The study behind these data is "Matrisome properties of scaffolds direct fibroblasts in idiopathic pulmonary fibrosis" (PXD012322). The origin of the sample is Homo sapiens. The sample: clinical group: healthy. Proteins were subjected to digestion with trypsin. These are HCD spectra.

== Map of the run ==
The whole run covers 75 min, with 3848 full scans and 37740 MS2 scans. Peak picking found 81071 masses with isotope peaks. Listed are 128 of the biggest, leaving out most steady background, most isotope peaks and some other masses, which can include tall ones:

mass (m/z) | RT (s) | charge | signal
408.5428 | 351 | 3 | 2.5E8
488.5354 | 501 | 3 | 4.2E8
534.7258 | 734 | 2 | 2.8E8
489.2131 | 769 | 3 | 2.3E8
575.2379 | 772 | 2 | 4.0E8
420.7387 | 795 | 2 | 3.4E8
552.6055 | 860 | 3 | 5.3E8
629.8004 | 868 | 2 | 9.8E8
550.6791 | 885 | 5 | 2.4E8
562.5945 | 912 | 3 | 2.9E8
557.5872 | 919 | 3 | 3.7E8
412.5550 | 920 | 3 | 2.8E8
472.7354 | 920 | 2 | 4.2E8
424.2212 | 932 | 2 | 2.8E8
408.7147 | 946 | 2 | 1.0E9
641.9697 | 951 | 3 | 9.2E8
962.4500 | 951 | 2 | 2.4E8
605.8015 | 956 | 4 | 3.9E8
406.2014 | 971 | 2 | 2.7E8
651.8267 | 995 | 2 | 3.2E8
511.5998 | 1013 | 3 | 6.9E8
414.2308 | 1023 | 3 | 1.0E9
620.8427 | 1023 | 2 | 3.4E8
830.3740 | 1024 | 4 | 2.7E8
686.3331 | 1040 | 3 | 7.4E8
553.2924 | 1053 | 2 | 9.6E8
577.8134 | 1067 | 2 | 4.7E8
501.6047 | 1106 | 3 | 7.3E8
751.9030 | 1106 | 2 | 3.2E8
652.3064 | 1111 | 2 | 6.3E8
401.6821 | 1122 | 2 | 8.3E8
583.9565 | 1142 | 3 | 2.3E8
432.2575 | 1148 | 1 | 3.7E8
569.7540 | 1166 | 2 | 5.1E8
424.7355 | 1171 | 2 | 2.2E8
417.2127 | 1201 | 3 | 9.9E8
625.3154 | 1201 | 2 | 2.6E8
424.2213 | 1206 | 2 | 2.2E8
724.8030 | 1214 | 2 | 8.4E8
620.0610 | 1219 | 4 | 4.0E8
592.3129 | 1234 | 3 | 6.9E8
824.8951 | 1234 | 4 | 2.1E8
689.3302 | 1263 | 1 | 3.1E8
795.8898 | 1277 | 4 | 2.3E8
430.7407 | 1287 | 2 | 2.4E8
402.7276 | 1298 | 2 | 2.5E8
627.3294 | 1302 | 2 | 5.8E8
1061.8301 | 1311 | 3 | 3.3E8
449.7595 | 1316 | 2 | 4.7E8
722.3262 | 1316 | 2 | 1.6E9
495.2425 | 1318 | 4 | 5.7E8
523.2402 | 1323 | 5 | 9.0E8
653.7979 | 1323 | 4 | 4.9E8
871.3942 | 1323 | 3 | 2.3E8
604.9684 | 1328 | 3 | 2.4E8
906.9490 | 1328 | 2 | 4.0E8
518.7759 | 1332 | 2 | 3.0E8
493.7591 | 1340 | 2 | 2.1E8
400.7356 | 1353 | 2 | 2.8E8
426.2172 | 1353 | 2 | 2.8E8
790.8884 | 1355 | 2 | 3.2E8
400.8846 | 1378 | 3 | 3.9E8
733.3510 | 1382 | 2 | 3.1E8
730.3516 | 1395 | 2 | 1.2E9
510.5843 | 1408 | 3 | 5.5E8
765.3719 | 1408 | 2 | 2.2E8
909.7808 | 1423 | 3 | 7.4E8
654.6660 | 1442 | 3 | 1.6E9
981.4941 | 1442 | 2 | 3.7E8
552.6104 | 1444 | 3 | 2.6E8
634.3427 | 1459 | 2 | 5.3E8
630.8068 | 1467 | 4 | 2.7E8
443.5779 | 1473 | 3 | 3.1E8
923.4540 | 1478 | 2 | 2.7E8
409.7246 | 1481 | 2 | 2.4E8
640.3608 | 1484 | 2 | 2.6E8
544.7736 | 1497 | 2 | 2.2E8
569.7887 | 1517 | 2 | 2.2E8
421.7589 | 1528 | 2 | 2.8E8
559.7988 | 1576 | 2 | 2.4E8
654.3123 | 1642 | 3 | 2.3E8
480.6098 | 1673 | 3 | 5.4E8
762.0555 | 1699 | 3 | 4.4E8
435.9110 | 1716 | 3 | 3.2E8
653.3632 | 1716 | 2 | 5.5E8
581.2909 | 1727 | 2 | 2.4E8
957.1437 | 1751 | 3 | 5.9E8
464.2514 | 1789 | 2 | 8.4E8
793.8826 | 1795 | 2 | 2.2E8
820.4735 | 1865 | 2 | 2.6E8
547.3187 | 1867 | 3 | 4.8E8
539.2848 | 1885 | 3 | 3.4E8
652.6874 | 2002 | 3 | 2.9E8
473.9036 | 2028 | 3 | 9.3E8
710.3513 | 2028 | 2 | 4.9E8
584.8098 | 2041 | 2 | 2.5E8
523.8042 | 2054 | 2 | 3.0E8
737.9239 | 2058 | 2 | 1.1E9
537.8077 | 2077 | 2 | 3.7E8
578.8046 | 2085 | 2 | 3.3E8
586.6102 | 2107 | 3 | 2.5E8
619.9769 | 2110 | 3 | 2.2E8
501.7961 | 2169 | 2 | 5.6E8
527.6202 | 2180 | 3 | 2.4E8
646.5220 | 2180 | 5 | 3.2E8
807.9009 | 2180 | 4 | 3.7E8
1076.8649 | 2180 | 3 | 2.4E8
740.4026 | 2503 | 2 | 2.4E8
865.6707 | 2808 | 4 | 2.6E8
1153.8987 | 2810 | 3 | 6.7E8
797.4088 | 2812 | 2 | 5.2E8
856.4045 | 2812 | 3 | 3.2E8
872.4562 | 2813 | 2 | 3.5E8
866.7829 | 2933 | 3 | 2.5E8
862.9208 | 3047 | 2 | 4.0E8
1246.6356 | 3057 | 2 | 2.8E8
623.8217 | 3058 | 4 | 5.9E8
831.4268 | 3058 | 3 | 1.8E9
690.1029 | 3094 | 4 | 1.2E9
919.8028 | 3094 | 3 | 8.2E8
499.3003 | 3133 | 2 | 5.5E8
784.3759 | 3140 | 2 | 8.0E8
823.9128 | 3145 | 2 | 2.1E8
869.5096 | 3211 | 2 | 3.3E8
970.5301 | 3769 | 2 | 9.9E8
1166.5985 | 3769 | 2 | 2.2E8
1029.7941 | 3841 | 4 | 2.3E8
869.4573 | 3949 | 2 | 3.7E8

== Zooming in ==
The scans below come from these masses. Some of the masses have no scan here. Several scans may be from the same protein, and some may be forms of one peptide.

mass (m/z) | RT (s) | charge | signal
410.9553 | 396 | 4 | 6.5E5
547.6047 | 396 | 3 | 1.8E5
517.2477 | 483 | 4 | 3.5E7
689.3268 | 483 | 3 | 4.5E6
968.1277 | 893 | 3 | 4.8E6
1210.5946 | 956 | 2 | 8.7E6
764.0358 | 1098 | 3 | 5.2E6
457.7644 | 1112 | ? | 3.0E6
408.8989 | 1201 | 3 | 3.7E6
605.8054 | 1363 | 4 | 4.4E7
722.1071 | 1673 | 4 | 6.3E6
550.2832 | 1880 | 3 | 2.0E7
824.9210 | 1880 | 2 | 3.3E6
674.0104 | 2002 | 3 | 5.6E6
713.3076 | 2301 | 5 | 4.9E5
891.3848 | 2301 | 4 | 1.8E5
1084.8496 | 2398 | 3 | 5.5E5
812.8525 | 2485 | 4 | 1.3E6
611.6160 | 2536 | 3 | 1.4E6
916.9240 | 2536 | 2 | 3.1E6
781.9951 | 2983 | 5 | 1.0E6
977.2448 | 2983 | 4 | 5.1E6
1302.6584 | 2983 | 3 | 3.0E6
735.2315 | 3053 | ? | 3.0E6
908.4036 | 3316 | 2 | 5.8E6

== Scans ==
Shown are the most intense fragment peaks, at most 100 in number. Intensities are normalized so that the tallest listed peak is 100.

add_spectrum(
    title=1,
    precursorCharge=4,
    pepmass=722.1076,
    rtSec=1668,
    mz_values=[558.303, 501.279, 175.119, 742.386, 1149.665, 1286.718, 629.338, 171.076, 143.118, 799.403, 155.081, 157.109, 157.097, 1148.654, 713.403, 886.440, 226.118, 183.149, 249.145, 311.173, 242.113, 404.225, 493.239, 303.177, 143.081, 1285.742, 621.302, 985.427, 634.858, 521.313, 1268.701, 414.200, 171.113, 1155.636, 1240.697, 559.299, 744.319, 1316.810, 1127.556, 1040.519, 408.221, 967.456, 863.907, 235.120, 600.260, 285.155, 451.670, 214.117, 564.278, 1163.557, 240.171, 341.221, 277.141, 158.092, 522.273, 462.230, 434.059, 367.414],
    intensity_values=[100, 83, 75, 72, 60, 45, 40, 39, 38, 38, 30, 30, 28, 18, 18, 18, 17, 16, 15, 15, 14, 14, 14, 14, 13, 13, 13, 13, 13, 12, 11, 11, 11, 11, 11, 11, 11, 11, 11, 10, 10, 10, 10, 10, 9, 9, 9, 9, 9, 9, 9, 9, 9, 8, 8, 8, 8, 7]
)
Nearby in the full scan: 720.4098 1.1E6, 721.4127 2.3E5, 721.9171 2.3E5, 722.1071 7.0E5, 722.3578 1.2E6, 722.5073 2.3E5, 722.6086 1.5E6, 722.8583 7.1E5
Call: GLTGPIGPP(ox)GPAGAP(ox)GDKGESGPSGP(ox)AGPTGAR 35%
Protein: Collagen alpha-1(I) chain (COL1A1, P02452), if the peptide is right
What each peak is: 558.303 = y6, 501.279 = y5, 175.119 = y1, 742.386 = y8, 629.338 = y7, 171.076 = P(ox)G internal, 143.118 = a2, 799.403 = y9, 155.081 = GP internal, 157.109 = y1-H2O, 886.440 = y10, 226.118 = GPA internal, 311.173 = b4-H2O, 242.113 = GAP(ox) internal, 404.225 = y4, 493.239 = PP(ox)GPAG internal, 303.177 = y3, 143.081 = P(ox)G-CO internal, 521.313 = b6-H2O, 414.200 = P(ox)GDK internal, 171.113 = b2, 1127.556 = y13, 1040.519 = y12, 408.221 = b5-H2O, 863.907 = y19++, 600.260 = P(ox)GDKGE internal, 564.278 = y13++, 158.092 = y1-NH3

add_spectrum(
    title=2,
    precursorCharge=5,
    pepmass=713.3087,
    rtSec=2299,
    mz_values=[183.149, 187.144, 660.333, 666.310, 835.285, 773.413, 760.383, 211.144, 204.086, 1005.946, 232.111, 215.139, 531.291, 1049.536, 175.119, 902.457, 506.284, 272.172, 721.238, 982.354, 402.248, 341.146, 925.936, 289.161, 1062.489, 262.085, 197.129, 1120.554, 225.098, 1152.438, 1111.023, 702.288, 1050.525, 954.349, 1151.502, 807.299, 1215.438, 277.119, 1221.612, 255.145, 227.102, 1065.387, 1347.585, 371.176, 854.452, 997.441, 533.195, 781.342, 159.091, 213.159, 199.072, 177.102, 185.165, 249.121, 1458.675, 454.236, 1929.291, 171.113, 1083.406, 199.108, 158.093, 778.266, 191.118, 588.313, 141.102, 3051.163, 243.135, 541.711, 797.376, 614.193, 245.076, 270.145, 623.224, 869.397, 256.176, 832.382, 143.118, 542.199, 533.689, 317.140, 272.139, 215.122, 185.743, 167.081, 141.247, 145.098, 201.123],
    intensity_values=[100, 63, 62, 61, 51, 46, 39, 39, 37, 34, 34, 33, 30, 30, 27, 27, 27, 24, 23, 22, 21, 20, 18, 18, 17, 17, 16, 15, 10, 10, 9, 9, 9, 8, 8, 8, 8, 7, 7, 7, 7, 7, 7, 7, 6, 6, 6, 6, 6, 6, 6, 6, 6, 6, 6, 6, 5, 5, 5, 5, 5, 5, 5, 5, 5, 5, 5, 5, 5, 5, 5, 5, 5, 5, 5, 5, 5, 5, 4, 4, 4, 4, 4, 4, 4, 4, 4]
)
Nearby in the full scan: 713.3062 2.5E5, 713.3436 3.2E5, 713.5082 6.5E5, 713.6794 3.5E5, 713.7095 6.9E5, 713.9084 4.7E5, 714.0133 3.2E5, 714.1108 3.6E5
Call: C(cam)RC(cam)EDGGFTC(cam)VPLC(cam)SEDVRLPSWDC(cam)PHPR 99%
Protein: CCN family member 5 (CCN5, O76076)
What each peak is: 666.310 = y5, 835.285 = b7, 760.383 = y12++, 1005.946 = y16++, 175.119 = y1, 506.284 = y4, 272.172 = y2, 721.238 = b5, 982.354 = b8, 925.936 = y15++, 1062.489 = y17++, 1111.023 = y18++, 954.349 = a8, 1151.502 = y9, 255.145 = y2-NH3, 1065.387 = b9-H2O, 371.176 = PLC(cam) internal, 997.441 = y16-NH3++, 533.195 = b9-H2O++, 781.342 = y6, 159.091 = imm(W), 1083.406 = b9, 158.093 = y1-NH3, 778.266 = b6, 542.199 = b9++, 533.689 = b9-NH3++, 317.140 = b2

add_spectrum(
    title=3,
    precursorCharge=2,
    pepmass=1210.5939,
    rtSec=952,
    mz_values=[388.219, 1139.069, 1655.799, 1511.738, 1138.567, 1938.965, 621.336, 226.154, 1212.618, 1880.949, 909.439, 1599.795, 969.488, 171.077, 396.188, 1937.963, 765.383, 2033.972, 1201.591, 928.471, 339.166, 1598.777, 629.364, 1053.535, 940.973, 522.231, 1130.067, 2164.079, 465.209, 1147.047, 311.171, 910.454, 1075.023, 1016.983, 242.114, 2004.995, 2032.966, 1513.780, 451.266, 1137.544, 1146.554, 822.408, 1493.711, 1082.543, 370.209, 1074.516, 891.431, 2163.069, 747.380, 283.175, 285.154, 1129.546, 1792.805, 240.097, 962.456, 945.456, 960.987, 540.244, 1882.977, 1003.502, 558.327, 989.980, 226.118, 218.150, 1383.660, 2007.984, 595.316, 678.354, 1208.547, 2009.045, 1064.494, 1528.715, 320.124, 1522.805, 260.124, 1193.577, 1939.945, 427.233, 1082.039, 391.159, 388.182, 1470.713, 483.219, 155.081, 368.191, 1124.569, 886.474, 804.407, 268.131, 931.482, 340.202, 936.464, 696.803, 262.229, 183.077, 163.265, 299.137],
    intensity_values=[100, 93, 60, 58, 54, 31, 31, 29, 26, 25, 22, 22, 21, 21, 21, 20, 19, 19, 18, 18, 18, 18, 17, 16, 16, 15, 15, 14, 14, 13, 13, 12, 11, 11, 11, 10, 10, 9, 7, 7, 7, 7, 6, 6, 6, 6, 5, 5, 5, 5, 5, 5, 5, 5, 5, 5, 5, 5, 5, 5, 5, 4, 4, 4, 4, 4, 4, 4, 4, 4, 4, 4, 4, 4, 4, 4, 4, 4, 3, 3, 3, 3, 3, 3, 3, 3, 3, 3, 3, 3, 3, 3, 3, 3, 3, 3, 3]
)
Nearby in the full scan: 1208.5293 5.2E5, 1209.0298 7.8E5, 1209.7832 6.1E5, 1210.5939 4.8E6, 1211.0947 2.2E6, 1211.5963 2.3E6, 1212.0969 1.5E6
Call: GSP(ox)GPAGPKGSP(ox)GEAGRP(ox)GEAGLP(ox)GAK 75%
Protein: Collagen alpha-1(I) chain (COL1A1, P02452), if the peptide is right
What each peak is: 388.219 = y4, 1139.069 = y25++ isotope, 1655.799 = y18, 1511.738 = y16, 1138.567 = y25++, 1938.965 = y21 isotope, 226.154 = PK internal, 1212.618 = y13, 1880.949 = y20, 909.439 = b11, 969.488 = y21++, 171.077 = P(ox)G internal, 396.188 = P(ox)GPAG internal, 1937.963 = y21, 765.383 = b9, 2033.972 = b23 isotope, 1201.591 = parent-H2O++, 928.471 = y10, 339.166 = P(ox)GPA internal, 1598.777 = y17, 629.364 = y7, 1053.535 = y23++, 940.973 = y20++, 522.231 = b7-H2O, 1130.067 = y25-NH3++, 465.209 = b6-H2O, 910.454 = y10-H2O, 1016.983 = b23++, 242.114 = P(ox)GA internal, 2032.966 = b23, 451.266 = PAGPK internal, 1137.544 = b26++, 822.408 = b10, 1493.711 = y16-H2O, 1082.543 = y24++ isotope, 370.209 = y4-H2O, 891.431 = b11-H2O, 2163.069 = y24, 747.380 = b9-H2O, 283.175 = GPK internal, 1129.546 = y25-H2O++, 240.097 = b3-H2O, 960.987 = y21-NH3++, 540.244 = b7, 558.327 = y6, 226.118 = GPA internal, 218.150 = y2, 1208.547 = b14, 1064.494 = b24-H2O++, 1082.039 = y24++, 483.219 = b6, 155.081 = GP internal, 1124.569 = y12-NH3, 804.407 = b10-H2O, 268.131 = P(ox)GP internal

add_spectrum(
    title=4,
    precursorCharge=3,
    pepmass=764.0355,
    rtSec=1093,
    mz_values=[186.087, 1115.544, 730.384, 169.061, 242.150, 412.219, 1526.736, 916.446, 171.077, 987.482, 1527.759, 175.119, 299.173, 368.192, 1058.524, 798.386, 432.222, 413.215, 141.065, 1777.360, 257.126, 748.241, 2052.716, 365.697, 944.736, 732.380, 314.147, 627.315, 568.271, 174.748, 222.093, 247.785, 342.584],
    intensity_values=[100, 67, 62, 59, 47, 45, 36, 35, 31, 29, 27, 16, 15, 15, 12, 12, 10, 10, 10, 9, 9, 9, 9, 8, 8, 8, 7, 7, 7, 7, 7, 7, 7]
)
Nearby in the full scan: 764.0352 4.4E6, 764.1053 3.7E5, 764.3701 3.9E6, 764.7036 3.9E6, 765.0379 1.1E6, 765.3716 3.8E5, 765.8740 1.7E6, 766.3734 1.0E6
Call: GQAGVM(ox)GFP(ox)GP(ox)KGAAGEP(ox)GKAGER 70%
Protein: Collagen alpha-1(I) chain (COL1A1, P02452), if the peptide is right
What each peak is: 186.087 = b2, 1115.544 = y12, 730.384 = y7, 169.061 = b2-NH3, 242.150 = P(ox)K internal, 412.219 = P(ox)GP(ox)K internal, 916.446 = y9, 171.077 = P(ox)G internal, 987.482 = y10, 175.119 = y1, 299.173 = GP(ox)K internal, 1058.524 = y11, 432.222 = y4, 413.215 = b5, 257.126 = b3, 365.697 = y7++, 314.147 = b4

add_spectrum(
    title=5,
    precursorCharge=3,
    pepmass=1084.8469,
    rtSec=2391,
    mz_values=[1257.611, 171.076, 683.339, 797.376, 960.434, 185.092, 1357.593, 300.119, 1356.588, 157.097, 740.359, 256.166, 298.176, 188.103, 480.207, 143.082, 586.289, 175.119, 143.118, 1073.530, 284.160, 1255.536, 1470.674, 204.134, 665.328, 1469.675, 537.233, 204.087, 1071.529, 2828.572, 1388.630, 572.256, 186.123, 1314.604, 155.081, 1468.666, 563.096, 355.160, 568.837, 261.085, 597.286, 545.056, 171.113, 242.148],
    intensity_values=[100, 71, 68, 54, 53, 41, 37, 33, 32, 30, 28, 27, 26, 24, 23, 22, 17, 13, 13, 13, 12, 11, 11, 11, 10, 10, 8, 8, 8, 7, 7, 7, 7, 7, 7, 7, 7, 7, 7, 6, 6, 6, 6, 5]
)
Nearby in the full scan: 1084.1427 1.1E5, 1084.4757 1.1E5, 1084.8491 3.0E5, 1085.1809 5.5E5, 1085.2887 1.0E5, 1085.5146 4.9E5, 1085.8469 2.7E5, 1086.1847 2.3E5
Call: unassigned

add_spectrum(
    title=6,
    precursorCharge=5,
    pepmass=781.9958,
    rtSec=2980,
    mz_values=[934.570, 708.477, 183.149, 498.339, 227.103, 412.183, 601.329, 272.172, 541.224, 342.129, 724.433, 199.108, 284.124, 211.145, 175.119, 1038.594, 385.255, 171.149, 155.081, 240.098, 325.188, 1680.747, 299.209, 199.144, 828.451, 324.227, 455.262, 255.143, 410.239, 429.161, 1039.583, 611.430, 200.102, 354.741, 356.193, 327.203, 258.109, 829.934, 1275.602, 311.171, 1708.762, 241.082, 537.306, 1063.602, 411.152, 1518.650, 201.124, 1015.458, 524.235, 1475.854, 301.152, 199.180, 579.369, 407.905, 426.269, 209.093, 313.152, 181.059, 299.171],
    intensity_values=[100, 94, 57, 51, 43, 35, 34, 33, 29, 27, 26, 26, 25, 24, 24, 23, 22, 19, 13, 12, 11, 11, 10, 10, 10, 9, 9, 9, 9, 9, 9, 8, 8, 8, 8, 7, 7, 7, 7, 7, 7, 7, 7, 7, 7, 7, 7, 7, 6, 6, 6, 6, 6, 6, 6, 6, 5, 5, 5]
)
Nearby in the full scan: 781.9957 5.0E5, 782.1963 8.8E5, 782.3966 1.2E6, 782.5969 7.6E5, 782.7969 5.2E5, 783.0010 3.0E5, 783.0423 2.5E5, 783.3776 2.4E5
Call: VVAQGVGIPEDSIFTMADRGEC(cam)VPGEQEPEPILIPR 90%
Protein: Protein AMBP (AMBP, P02760)
What each peak is: 934.570 = y8, 708.477 = y6, 183.149 = IP-CO internal, 498.339 = y4, 227.103 = PE internal, 412.183 = PGEQ internal, 272.172 = y2, 541.224 = PGEQE internal, 342.129 = PED internal, 724.433 = b8, 199.108 = PE-CO internal, 284.124 = PGE internal, 211.145 = IP internal, 175.119 = y1, 385.255 = y3, 171.149 = a2, 155.081 = PG internal, 240.098 = EQ-H2O internal, 199.144 = b2, 324.227 = PIL internal, 455.262 = b5, 255.143 = y2-NH3, 429.161 = PEDS internal, 611.430 = y5, 200.102 = AQ internal, 354.741 = y6++, 356.193 = VAQG internal, 327.203 = GVGI internal, 258.109 = EQ internal, 537.306 = b6-NH3, 201.124 = SI internal, 209.093 = PE-H2O internal, 299.171 = VAQ internal

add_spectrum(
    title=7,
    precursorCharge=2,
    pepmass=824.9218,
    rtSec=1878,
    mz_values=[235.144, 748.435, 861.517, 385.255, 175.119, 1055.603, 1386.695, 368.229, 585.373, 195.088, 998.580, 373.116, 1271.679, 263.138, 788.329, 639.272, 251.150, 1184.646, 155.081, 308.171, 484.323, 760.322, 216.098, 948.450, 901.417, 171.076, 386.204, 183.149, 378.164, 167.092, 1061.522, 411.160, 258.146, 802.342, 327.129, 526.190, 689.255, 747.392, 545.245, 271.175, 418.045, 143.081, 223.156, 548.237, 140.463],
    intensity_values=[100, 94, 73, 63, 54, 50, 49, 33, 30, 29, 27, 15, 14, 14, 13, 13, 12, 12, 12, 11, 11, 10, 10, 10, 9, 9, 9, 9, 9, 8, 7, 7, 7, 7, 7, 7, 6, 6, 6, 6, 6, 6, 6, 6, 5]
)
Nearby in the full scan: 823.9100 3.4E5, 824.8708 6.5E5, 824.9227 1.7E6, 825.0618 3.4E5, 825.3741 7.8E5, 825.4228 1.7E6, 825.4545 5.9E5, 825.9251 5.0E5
Call: YVDSEGHLYTVPIR 99%
Protein: Caveolin-1 (CAV1, Q03135)
What each peak is: 235.144 = a2, 748.435 = y6, 861.517 = y7, 385.255 = y3, 175.119 = y1, 1055.603 = y9, 1386.695 = y12, 368.229 = y3-NH3, 585.373 = y5, 195.088 = GH internal, 998.580 = y8, 1271.679 = y11, 263.138 = b2, 788.329 = b7, 251.150 = HL internal, 1184.646 = y10, 308.171 = GHL internal, 484.323 = y4, 760.322 = a7, 901.417 = b8, 378.164 = b3, 167.092 = GH-CO internal, 411.160 = SEGH internal, 271.175 = y2-NH3, 223.156 = HL-CO internal

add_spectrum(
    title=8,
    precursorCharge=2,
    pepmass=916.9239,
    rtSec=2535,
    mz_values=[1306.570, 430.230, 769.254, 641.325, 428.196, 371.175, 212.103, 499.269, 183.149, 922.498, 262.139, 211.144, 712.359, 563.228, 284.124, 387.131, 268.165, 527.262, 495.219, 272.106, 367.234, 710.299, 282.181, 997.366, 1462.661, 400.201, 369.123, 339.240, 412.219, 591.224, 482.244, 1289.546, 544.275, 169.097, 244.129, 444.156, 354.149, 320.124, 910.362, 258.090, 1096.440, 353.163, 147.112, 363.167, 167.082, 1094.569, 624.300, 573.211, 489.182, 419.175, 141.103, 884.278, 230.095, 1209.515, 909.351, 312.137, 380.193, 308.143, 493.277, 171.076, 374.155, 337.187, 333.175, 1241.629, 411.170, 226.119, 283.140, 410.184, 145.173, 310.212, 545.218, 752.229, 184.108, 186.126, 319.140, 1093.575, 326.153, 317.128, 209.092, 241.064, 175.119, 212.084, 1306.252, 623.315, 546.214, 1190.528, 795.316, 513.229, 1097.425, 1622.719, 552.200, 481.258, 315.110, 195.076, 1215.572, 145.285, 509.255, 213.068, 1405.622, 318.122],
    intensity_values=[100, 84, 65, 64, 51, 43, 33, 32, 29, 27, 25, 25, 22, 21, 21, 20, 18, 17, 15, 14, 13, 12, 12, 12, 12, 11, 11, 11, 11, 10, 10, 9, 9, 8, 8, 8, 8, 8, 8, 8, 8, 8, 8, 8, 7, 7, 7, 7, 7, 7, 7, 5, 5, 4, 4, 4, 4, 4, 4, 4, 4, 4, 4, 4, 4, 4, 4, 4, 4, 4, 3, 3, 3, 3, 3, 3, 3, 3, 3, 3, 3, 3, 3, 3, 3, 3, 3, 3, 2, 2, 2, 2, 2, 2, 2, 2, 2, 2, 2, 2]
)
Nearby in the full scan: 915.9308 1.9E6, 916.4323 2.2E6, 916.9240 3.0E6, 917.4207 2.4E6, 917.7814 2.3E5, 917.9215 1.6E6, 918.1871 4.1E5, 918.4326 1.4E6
Call: C(cam)PLGVPLVLDGC(cam)GC(cam)C(cam)R 90%
Protein: CCN family member 5 (CCN5, O76076)
What each peak is: 1306.570 = y11, 769.254 = y6, 428.196 = b4, 371.175 = b3, 499.269 = a5, 268.165 = PLG internal, 527.262 = b5, 367.234 = PLGV internal, 997.366 = y8, 1462.661 = y13, 400.201 = a4, 1289.546 = y11-NH3, 258.090 = b2, 1096.440 = y9, 353.163 = b3-H2O, 884.278 = y7, 230.095 = a2, 1209.515 = y10, 410.184 = b4-H2O, 310.212 = VPL internal, 752.229 = y6-NH3, 175.119 = y1, 552.200 = y4, 509.255 = b5-H2O, 318.122 = y2-NH3

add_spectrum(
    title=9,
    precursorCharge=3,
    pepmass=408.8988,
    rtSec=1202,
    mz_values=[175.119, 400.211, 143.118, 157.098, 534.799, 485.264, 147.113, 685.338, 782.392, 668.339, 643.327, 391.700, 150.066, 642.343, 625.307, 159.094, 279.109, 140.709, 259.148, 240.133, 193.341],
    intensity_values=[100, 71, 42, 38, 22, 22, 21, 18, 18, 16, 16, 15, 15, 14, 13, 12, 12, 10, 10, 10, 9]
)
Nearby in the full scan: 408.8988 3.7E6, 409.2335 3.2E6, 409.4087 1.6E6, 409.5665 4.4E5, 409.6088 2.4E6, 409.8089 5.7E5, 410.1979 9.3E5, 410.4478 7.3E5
Call: GVVGLPGQRGER 90%
Protein: Collagen alpha-1(I) chain (COL1A1, P02452)
What each peak is: 175.119 = y1, 400.211 = y7++, 157.098 = b2, 534.799 = y10++, 485.264 = y9++, 685.338 = y6-NH3, 782.392 = y7-NH3, 391.700 = y7-NH3++, 625.307 = PGQRGE internal, 259.148 = y4++

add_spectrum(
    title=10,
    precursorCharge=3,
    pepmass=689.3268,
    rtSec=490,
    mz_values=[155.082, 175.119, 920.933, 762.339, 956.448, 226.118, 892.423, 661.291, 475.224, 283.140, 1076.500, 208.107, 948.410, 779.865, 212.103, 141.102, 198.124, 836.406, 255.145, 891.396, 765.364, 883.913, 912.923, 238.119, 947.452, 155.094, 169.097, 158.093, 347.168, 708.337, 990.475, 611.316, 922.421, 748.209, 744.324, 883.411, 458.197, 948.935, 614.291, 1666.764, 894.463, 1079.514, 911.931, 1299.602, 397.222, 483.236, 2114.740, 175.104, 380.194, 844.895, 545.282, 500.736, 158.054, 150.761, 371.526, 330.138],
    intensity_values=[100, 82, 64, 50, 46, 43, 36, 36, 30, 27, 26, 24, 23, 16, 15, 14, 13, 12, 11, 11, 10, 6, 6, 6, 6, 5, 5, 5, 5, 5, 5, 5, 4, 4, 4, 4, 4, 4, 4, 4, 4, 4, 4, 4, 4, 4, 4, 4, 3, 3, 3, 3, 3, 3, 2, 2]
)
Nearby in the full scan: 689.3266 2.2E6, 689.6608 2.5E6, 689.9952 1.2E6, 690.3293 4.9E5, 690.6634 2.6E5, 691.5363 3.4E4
Call: GPAGPQGPRGDKGETGEQGDR 99%
Protein: Collagen alpha-1(I) chain (COL1A1, P02452)
What each peak is: 155.082 = b2, 175.119 = y1, 920.933 = y18++, 762.339 = y7, 956.448 = y19++, 226.118 = b3, 892.423 = y17++, 661.291 = y6, 475.224 = y4, 283.140 = b4, 1076.500 = y10, 208.107 = b3-H2O, 948.410 = y9, 779.865 = y15++, 141.102 = PA-CO internal, 198.124 = a3, 255.145 = a4, 883.913 = y17-NH3++, 238.119 = y4++, 947.452 = y19-H2O++, 169.097 = PA internal, 158.093 = y1-NH3, 347.168 = y3, 990.475 = b11, 744.324 = y7-H2O, 883.411 = y17-H2O++, 458.197 = y4-NH3, 614.291 = y18+++, 911.931 = y18-H2O++, 380.194 = b5, 330.138 = y3-NH3

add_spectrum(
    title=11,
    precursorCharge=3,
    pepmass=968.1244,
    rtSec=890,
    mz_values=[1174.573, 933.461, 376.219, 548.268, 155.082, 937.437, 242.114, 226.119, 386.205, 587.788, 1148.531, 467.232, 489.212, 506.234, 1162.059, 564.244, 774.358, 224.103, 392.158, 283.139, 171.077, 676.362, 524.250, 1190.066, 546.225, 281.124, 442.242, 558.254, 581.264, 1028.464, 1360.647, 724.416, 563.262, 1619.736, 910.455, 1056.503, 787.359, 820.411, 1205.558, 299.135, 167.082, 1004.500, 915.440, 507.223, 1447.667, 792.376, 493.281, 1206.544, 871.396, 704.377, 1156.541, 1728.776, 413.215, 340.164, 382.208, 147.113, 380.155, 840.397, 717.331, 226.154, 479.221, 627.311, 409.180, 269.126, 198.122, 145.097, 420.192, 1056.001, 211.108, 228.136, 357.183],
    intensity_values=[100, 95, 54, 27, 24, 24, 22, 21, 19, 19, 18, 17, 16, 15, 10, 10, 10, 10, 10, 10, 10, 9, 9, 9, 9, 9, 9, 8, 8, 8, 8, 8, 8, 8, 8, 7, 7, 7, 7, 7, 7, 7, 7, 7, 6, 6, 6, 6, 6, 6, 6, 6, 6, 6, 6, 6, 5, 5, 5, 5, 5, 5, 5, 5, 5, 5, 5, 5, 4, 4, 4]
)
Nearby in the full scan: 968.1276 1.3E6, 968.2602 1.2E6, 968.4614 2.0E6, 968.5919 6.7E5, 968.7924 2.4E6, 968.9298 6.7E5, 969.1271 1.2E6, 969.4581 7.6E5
Call: GPSGPQGPGGPP(ox)GPKGNSGEP(ox)GAP(ox)GSKGDTGAK 65%
Protein: Collagen alpha-1(I) chain (COL1A1, P02452), if the peptide is right
What each peak is: 1174.573 = y13, 933.461 = y10, 376.219 = y4, 548.268 = y6, 155.082 = b2, 242.114 = b3, 226.119 = PQ internal, 386.205 = P(ox)GSK internal, 587.788 = y13++, 467.232 = y10++, 506.234 = b6-H2O, 564.244 = b7-NH3, 774.358 = b10-H2O, 224.103 = b3-H2O, 283.139 = GPQ internal, 171.077 = P(ox)G internal, 676.362 = y7, 524.250 = b6, 1190.066 = y27++, 281.124 = b4-H2O, 558.254 = P(ox)GSKGD internal, 581.264 = b7, 1360.647 = y15, 563.262 = b7-H2O, 1056.503 = y23++ isotope, 820.411 = y9, 299.135 = b4, 1004.500 = y11, 915.440 = y10-H2O, 507.223 = b6-NH3, 1447.667 = y16, 792.376 = b10, 493.281 = PP(ox)GPK internal, 1206.544 = b28++, 871.396 = b11-H2O, 1156.541 = b14, 1728.776 = b20, 340.164 = GPQG internal, 382.208 = y8++, 147.113 = y1, 717.331 = b9-H2O, 226.154 = PK internal, 269.126 = GPGG internal, 198.122 = PQ-CO internal, 1056.001 = y23++, 211.108 = PP(ox) internal

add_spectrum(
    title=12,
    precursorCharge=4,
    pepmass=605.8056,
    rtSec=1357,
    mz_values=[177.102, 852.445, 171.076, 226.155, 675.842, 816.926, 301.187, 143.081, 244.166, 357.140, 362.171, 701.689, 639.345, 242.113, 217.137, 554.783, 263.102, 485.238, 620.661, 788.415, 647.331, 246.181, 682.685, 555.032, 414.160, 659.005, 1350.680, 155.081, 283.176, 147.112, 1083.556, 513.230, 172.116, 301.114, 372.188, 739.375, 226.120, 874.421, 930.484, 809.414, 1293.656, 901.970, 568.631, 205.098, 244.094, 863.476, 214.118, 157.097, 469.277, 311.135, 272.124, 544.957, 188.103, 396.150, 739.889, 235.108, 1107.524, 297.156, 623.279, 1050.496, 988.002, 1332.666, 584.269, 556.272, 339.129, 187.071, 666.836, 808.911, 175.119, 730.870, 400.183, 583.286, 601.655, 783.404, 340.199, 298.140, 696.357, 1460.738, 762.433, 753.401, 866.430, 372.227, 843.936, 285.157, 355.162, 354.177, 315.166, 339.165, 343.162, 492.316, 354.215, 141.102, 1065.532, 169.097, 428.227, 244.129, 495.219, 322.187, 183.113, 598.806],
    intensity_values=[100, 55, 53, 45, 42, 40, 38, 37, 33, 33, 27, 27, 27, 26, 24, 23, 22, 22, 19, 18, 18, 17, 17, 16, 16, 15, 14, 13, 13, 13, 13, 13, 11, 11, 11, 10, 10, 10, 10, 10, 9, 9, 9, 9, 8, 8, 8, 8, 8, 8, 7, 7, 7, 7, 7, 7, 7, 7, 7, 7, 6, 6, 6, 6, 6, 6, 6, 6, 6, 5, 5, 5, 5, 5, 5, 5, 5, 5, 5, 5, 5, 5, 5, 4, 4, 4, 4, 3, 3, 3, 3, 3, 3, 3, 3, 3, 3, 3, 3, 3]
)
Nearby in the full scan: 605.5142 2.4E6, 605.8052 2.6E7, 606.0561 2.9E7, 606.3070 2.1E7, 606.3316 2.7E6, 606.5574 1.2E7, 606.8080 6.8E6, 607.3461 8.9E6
Call: GFP(ox)GADGVAGPKGPAGERGSP(ox)GPAGPK 70%
Protein: Collagen alpha-1(I) chain (COL1A1, P02452), if the peptide is right
What each peak is: 177.102 = a2, 852.445 = y19++, 171.076 = P(ox)G internal, 226.155 = y2-H2O, 675.842 = y15++, 816.926 = y18++, 301.187 = y3, 143.081 = P(ox)G-CO internal, 244.166 = y2, 357.140 = P(ox)GAD internal, 701.689 = y24+++, 639.345 = y7, 242.113 = P(ox)GA internal, 554.783 = y25++++, 620.661 = y21+++, 788.415 = y17++, 647.331 = y14++, 682.685 = y23+++, 555.032 = y25++++ isotope, 414.160 = P(ox)GADG internal, 659.005 = y22+++, 1350.680 = y15, 155.081 = GP internal, 283.176 = y3-H2O, 147.112 = y1, 513.230 = P(ox)GADGV internal, 301.114 = GADG internal, 739.375 = y25+++, 226.120 = AGP internal, 930.484 = y21++, 1293.656 = y14, 901.970 = y20++, 568.631 = y19+++, 205.098 = b2, 244.094 = GAD internal, 157.097 = GV internal, 469.277 = y5, 272.124 = DGV internal, 544.957 = y18+++, 739.889 = y16++, 988.002 = y22++, 1332.666 = y15-H2O, 187.071 = AD internal, 666.836 = y15-H2O++, 601.655 = y20+++, 783.404 = y9, 340.199 = GPKG internal, 372.227 = y4, 843.936 = y19-NH3++, 285.157 = GVAG internal, 355.162 = PAGE internal, 339.165 = P(ox)GPA internal, 343.162 = ADGV internal, 354.215 = y4-H2O, 141.102 = PA-CO internal, 169.097 = PA internal, 598.806 = y13++

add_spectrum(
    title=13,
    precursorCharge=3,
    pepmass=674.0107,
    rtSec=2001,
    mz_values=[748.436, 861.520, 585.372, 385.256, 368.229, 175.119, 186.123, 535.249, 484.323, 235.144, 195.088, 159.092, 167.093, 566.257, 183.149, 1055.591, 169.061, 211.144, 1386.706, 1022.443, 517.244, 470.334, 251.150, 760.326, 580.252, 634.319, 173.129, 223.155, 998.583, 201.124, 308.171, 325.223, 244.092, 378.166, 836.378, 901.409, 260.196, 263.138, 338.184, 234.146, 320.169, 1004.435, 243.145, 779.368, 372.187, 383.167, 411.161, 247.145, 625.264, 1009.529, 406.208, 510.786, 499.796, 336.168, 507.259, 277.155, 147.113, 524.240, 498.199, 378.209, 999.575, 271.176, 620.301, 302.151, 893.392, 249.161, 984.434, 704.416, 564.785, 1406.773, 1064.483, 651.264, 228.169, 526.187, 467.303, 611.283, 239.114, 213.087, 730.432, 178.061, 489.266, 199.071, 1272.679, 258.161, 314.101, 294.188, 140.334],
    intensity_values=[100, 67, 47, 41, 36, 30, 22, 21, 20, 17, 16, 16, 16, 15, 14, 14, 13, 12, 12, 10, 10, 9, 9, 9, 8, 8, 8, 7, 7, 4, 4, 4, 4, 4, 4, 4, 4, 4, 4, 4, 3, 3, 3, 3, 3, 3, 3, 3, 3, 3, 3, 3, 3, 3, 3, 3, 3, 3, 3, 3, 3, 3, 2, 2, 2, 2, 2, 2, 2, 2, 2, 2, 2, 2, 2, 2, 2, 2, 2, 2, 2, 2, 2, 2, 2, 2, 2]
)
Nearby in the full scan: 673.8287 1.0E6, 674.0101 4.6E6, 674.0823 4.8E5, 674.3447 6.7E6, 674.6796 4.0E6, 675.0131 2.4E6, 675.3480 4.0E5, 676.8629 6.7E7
Compared with scan 7, this peptide measures about 371.18 Da heavier. The peaks in common include that scan's y3, y4, y5, y6, y7, y8, y9 and y12. Shifted by that mass: that scan's b2 to 634.319 (b6 here).
Call: (ac)-SGGKYVDSEGHLYTVPIR 99%
Protein: Caveolin-1 (CAV1, Q03135)
What each peak is: 748.436 = y6, 861.520 = y7, 585.372 = y5, 385.256 = y3, 368.229 = y3-NH3, 175.119 = y1, 186.123 = GK internal, 535.249 = b5, 484.323 = y4, 235.144 = YV-CO internal, 195.088 = GH internal, 167.093 = GH-CO internal, 183.149 = PI-CO internal, 1055.591 = y9, 169.061 = b2-H2O, 211.144 = PI internal, 1386.706 = y12, 1022.443 = b10, 517.244 = b5-H2O, 251.150 = HL internal, 580.252 = b11++, 634.319 = b6, 173.129 = TV-CO internal, 223.155 = HL-CO internal, 998.583 = y8, 201.124 = TV internal, 308.171 = GHL internal, 244.092 = b3, 378.166 = YVD internal, 836.378 = b8, 263.138 = YV internal, 1004.435 = b10-H2O, 243.145 = GGK internal, 372.187 = b4, 411.161 = SEGH internal, 406.208 = GGKY internal, 499.796 = y8++, 507.259 = a5, 277.155 = LY internal, 271.176 = y2-NH3, 249.161 = LY-CO internal, 730.432 = y6-H2O

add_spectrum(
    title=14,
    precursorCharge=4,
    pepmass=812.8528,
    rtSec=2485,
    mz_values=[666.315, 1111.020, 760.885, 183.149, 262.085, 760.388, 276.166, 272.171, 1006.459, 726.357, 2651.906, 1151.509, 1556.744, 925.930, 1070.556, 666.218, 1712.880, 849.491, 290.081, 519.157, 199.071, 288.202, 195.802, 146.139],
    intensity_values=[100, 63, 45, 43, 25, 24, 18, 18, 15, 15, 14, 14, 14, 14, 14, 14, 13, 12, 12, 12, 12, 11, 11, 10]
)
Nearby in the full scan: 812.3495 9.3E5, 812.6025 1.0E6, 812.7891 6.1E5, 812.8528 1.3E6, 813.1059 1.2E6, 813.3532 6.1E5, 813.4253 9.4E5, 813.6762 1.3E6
Call: C(cam)EDGGFTC(cam)VPLC(cam)SEDVRLPSWDC(cam)PHPR picked at isotope +2 90%
Protein: CCN family member 5 (CCN5, O76076)
What each peak is: 666.315 = y5, 1111.020 = y18++, 760.885 = y12++ isotope, 262.085 = a2, 760.388 = y12++, 272.171 = y2, 1151.509 = y9, 925.930 = y15++, 666.218 = b6, 290.081 = b2, 519.157 = b5

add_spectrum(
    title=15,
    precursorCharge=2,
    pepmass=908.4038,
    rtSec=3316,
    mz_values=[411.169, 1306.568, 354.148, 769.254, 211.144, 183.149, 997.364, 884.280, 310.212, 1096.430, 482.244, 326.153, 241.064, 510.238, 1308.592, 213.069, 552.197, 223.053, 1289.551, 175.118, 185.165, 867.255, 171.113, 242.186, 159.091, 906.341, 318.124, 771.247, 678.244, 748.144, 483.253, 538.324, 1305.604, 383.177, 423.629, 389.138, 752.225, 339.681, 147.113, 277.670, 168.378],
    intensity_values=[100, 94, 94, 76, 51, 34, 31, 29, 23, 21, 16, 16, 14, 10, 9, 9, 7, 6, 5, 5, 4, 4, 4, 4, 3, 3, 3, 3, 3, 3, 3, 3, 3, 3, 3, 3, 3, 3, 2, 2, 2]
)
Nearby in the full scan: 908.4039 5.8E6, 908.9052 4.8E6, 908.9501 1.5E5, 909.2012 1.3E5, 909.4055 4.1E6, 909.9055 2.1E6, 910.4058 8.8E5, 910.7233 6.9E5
Relative to scan 8, the neutral mass is about 17.04 Da lighter. Recurring here: that scan's y1, y4, y6, y7, y8, y9 and y11.
Call: C(pyrocam)PLGVPLVLDGC(cam)GC(cam)C(cam)R 75%
Protein: CCN family member 5 (CCN5, O76076), if the peptide is right
What each peak is: 411.169 = b4, 1306.568 = y11, 354.148 = b3, 769.254 = y6, 211.144 = PL internal, 183.149 = PL-CO internal, 997.364 = y8, 884.280 = y7, 310.212 = VPL internal, 1096.430 = y9, 482.244 = a5, 326.153 = a3, 241.064 = b2, 510.238 = b5, 213.069 = a2, 552.197 = y4, 223.053 = b2-H2O, 1289.551 = y11-NH3, 175.118 = y1, 867.255 = y7-NH3, 171.113 = LG internal, 318.124 = y2-NH3, 538.324 = PLVLD internal, 383.177 = a4, 752.225 = y6-NH3

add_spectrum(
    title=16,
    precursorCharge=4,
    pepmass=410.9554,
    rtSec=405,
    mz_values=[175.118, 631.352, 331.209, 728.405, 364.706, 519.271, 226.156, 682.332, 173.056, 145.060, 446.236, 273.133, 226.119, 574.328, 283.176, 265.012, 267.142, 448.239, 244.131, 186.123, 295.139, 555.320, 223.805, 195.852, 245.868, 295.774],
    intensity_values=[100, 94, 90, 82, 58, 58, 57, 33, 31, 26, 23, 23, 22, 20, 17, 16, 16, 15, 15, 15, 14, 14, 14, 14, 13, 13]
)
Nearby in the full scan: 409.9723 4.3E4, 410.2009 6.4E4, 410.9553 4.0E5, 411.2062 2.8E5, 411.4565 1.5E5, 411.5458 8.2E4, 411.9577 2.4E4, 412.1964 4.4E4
Call: GDAGPKGADGSPGKDGVR 90%
Protein: Collagen alpha-1(I) chain (COL1A1, P02452)
What each peak is: 175.118 = y1, 631.352 = y6, 331.209 = y3, 728.405 = y7, 364.706 = y7++, 226.156 = PK internal, 173.056 = b2, 145.060 = a2, 446.236 = y4, 226.119 = AGP internal, 574.328 = y5, 283.176 = GPK internal, 244.131 = KD internal, 186.123 = KG internal

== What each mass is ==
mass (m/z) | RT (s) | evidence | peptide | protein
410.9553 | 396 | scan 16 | GDAGPKGADGSPGKDGVR | COL1A1
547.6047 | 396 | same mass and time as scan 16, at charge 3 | GDAGPKGADGSPGKDGVR | COL1A1
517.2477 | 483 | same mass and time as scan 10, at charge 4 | GPAGPQGPRGDKGETGEQGDR | COL1A1
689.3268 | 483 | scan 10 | GPAGPQGPRGDKGETGEQGDR | COL1A1
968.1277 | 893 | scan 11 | GPSGPQGPGGPP(ox)GPKGNSGEP(ox)GAP(ox)GSKGDTGAK (uncertain) | COL1A1, if the peptide is right
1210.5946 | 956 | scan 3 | GSP(ox)GPAGPKGSP(ox)GEAGRP(ox)GEAGLP(ox)GAK (uncertain) | COL1A1, if the peptide is right
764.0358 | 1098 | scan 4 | GQAGVM(ox)GFP(ox)GP(ox)KGAAGEP(ox)GKAGER (uncertain) | COL1A1, if the peptide is right
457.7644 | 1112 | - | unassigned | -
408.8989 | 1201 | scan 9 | GVVGLPGQRGER | COL1A1
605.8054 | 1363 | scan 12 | GFP(ox)GADGVAGPKGPAGERGSP(ox)GPAGPK (uncertain) | COL1A1, if the peptide is right
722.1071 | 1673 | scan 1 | GLTGPIGPP(ox)GPAGAP(ox)GDKGESGPSGP(ox)AGPTGAR (only a guess) | COL1A1, if the peptide is right
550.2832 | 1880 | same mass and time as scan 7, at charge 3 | YVDSEGHLYTVPIR | CAV1
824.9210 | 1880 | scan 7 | YVDSEGHLYTVPIR | CAV1
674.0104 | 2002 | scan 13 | (ac)-SGGKYVDSEGHLYTVPIR | CAV1
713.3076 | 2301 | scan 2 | C(cam)RC(cam)EDGGFTC(cam)VPLC(cam)SEDVRLPSWDC(cam)PHPR | CCN5
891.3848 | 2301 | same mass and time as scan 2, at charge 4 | C(cam)RC(cam)EDGGFTC(cam)VPLC(cam)SEDVRLPSWDC(cam)PHPR | CCN5
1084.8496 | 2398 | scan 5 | unassigned | -
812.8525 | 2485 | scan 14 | C(cam)EDGGFTC(cam)VPLC(cam)SEDVRLPSWDC(cam)PHPR picked at isotope +2 | CCN5
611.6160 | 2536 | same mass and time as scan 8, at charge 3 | C(cam)PLGVPLVLDGC(cam)GC(cam)C(cam)R | CCN5
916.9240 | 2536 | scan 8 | C(cam)PLGVPLVLDGC(cam)GC(cam)C(cam)R | CCN5
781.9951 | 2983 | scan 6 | VVAQGVGIPEDSIFTMADRGEC(cam)VPGEQEPEPILIPR | AMBP
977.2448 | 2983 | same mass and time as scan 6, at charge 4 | VVAQGVGIPEDSIFTMADRGEC(cam)VPGEQEPEPILIPR | AMBP
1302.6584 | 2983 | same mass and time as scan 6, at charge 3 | VVAQGVGIPEDSIFTMADRGEC(cam)VPGEQEPEPILIPR | AMBP
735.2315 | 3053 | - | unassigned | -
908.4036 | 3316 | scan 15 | C(pyrocam)PLGVPLVLDGC(cam)GC(cam)C(cam)R (uncertain) | CCN5, if the peptide is right

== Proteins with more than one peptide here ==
- Scans 2, 8 and 14: 3 peptides of CCN family member 5 (CCN5, O76076). These scans cover residues 39-54 and 121-149 of its 250 residues. Scan 15 may belong here too.
- Scans 7 and 13: 2 peptides of Caveolin-1 (CAV1, Q03135). These scans cover residues 2-19 of its 178 residues.
- Scans 9, 10 and 16: 3 peptides of Collagen alpha-1(I) chain (COL1A1, P02452). These scans cover residues 746-763, 959-970 and 1085-1105 of its 1464 residues. Scans 1, 3, 4, 11 and 12 may belong here too.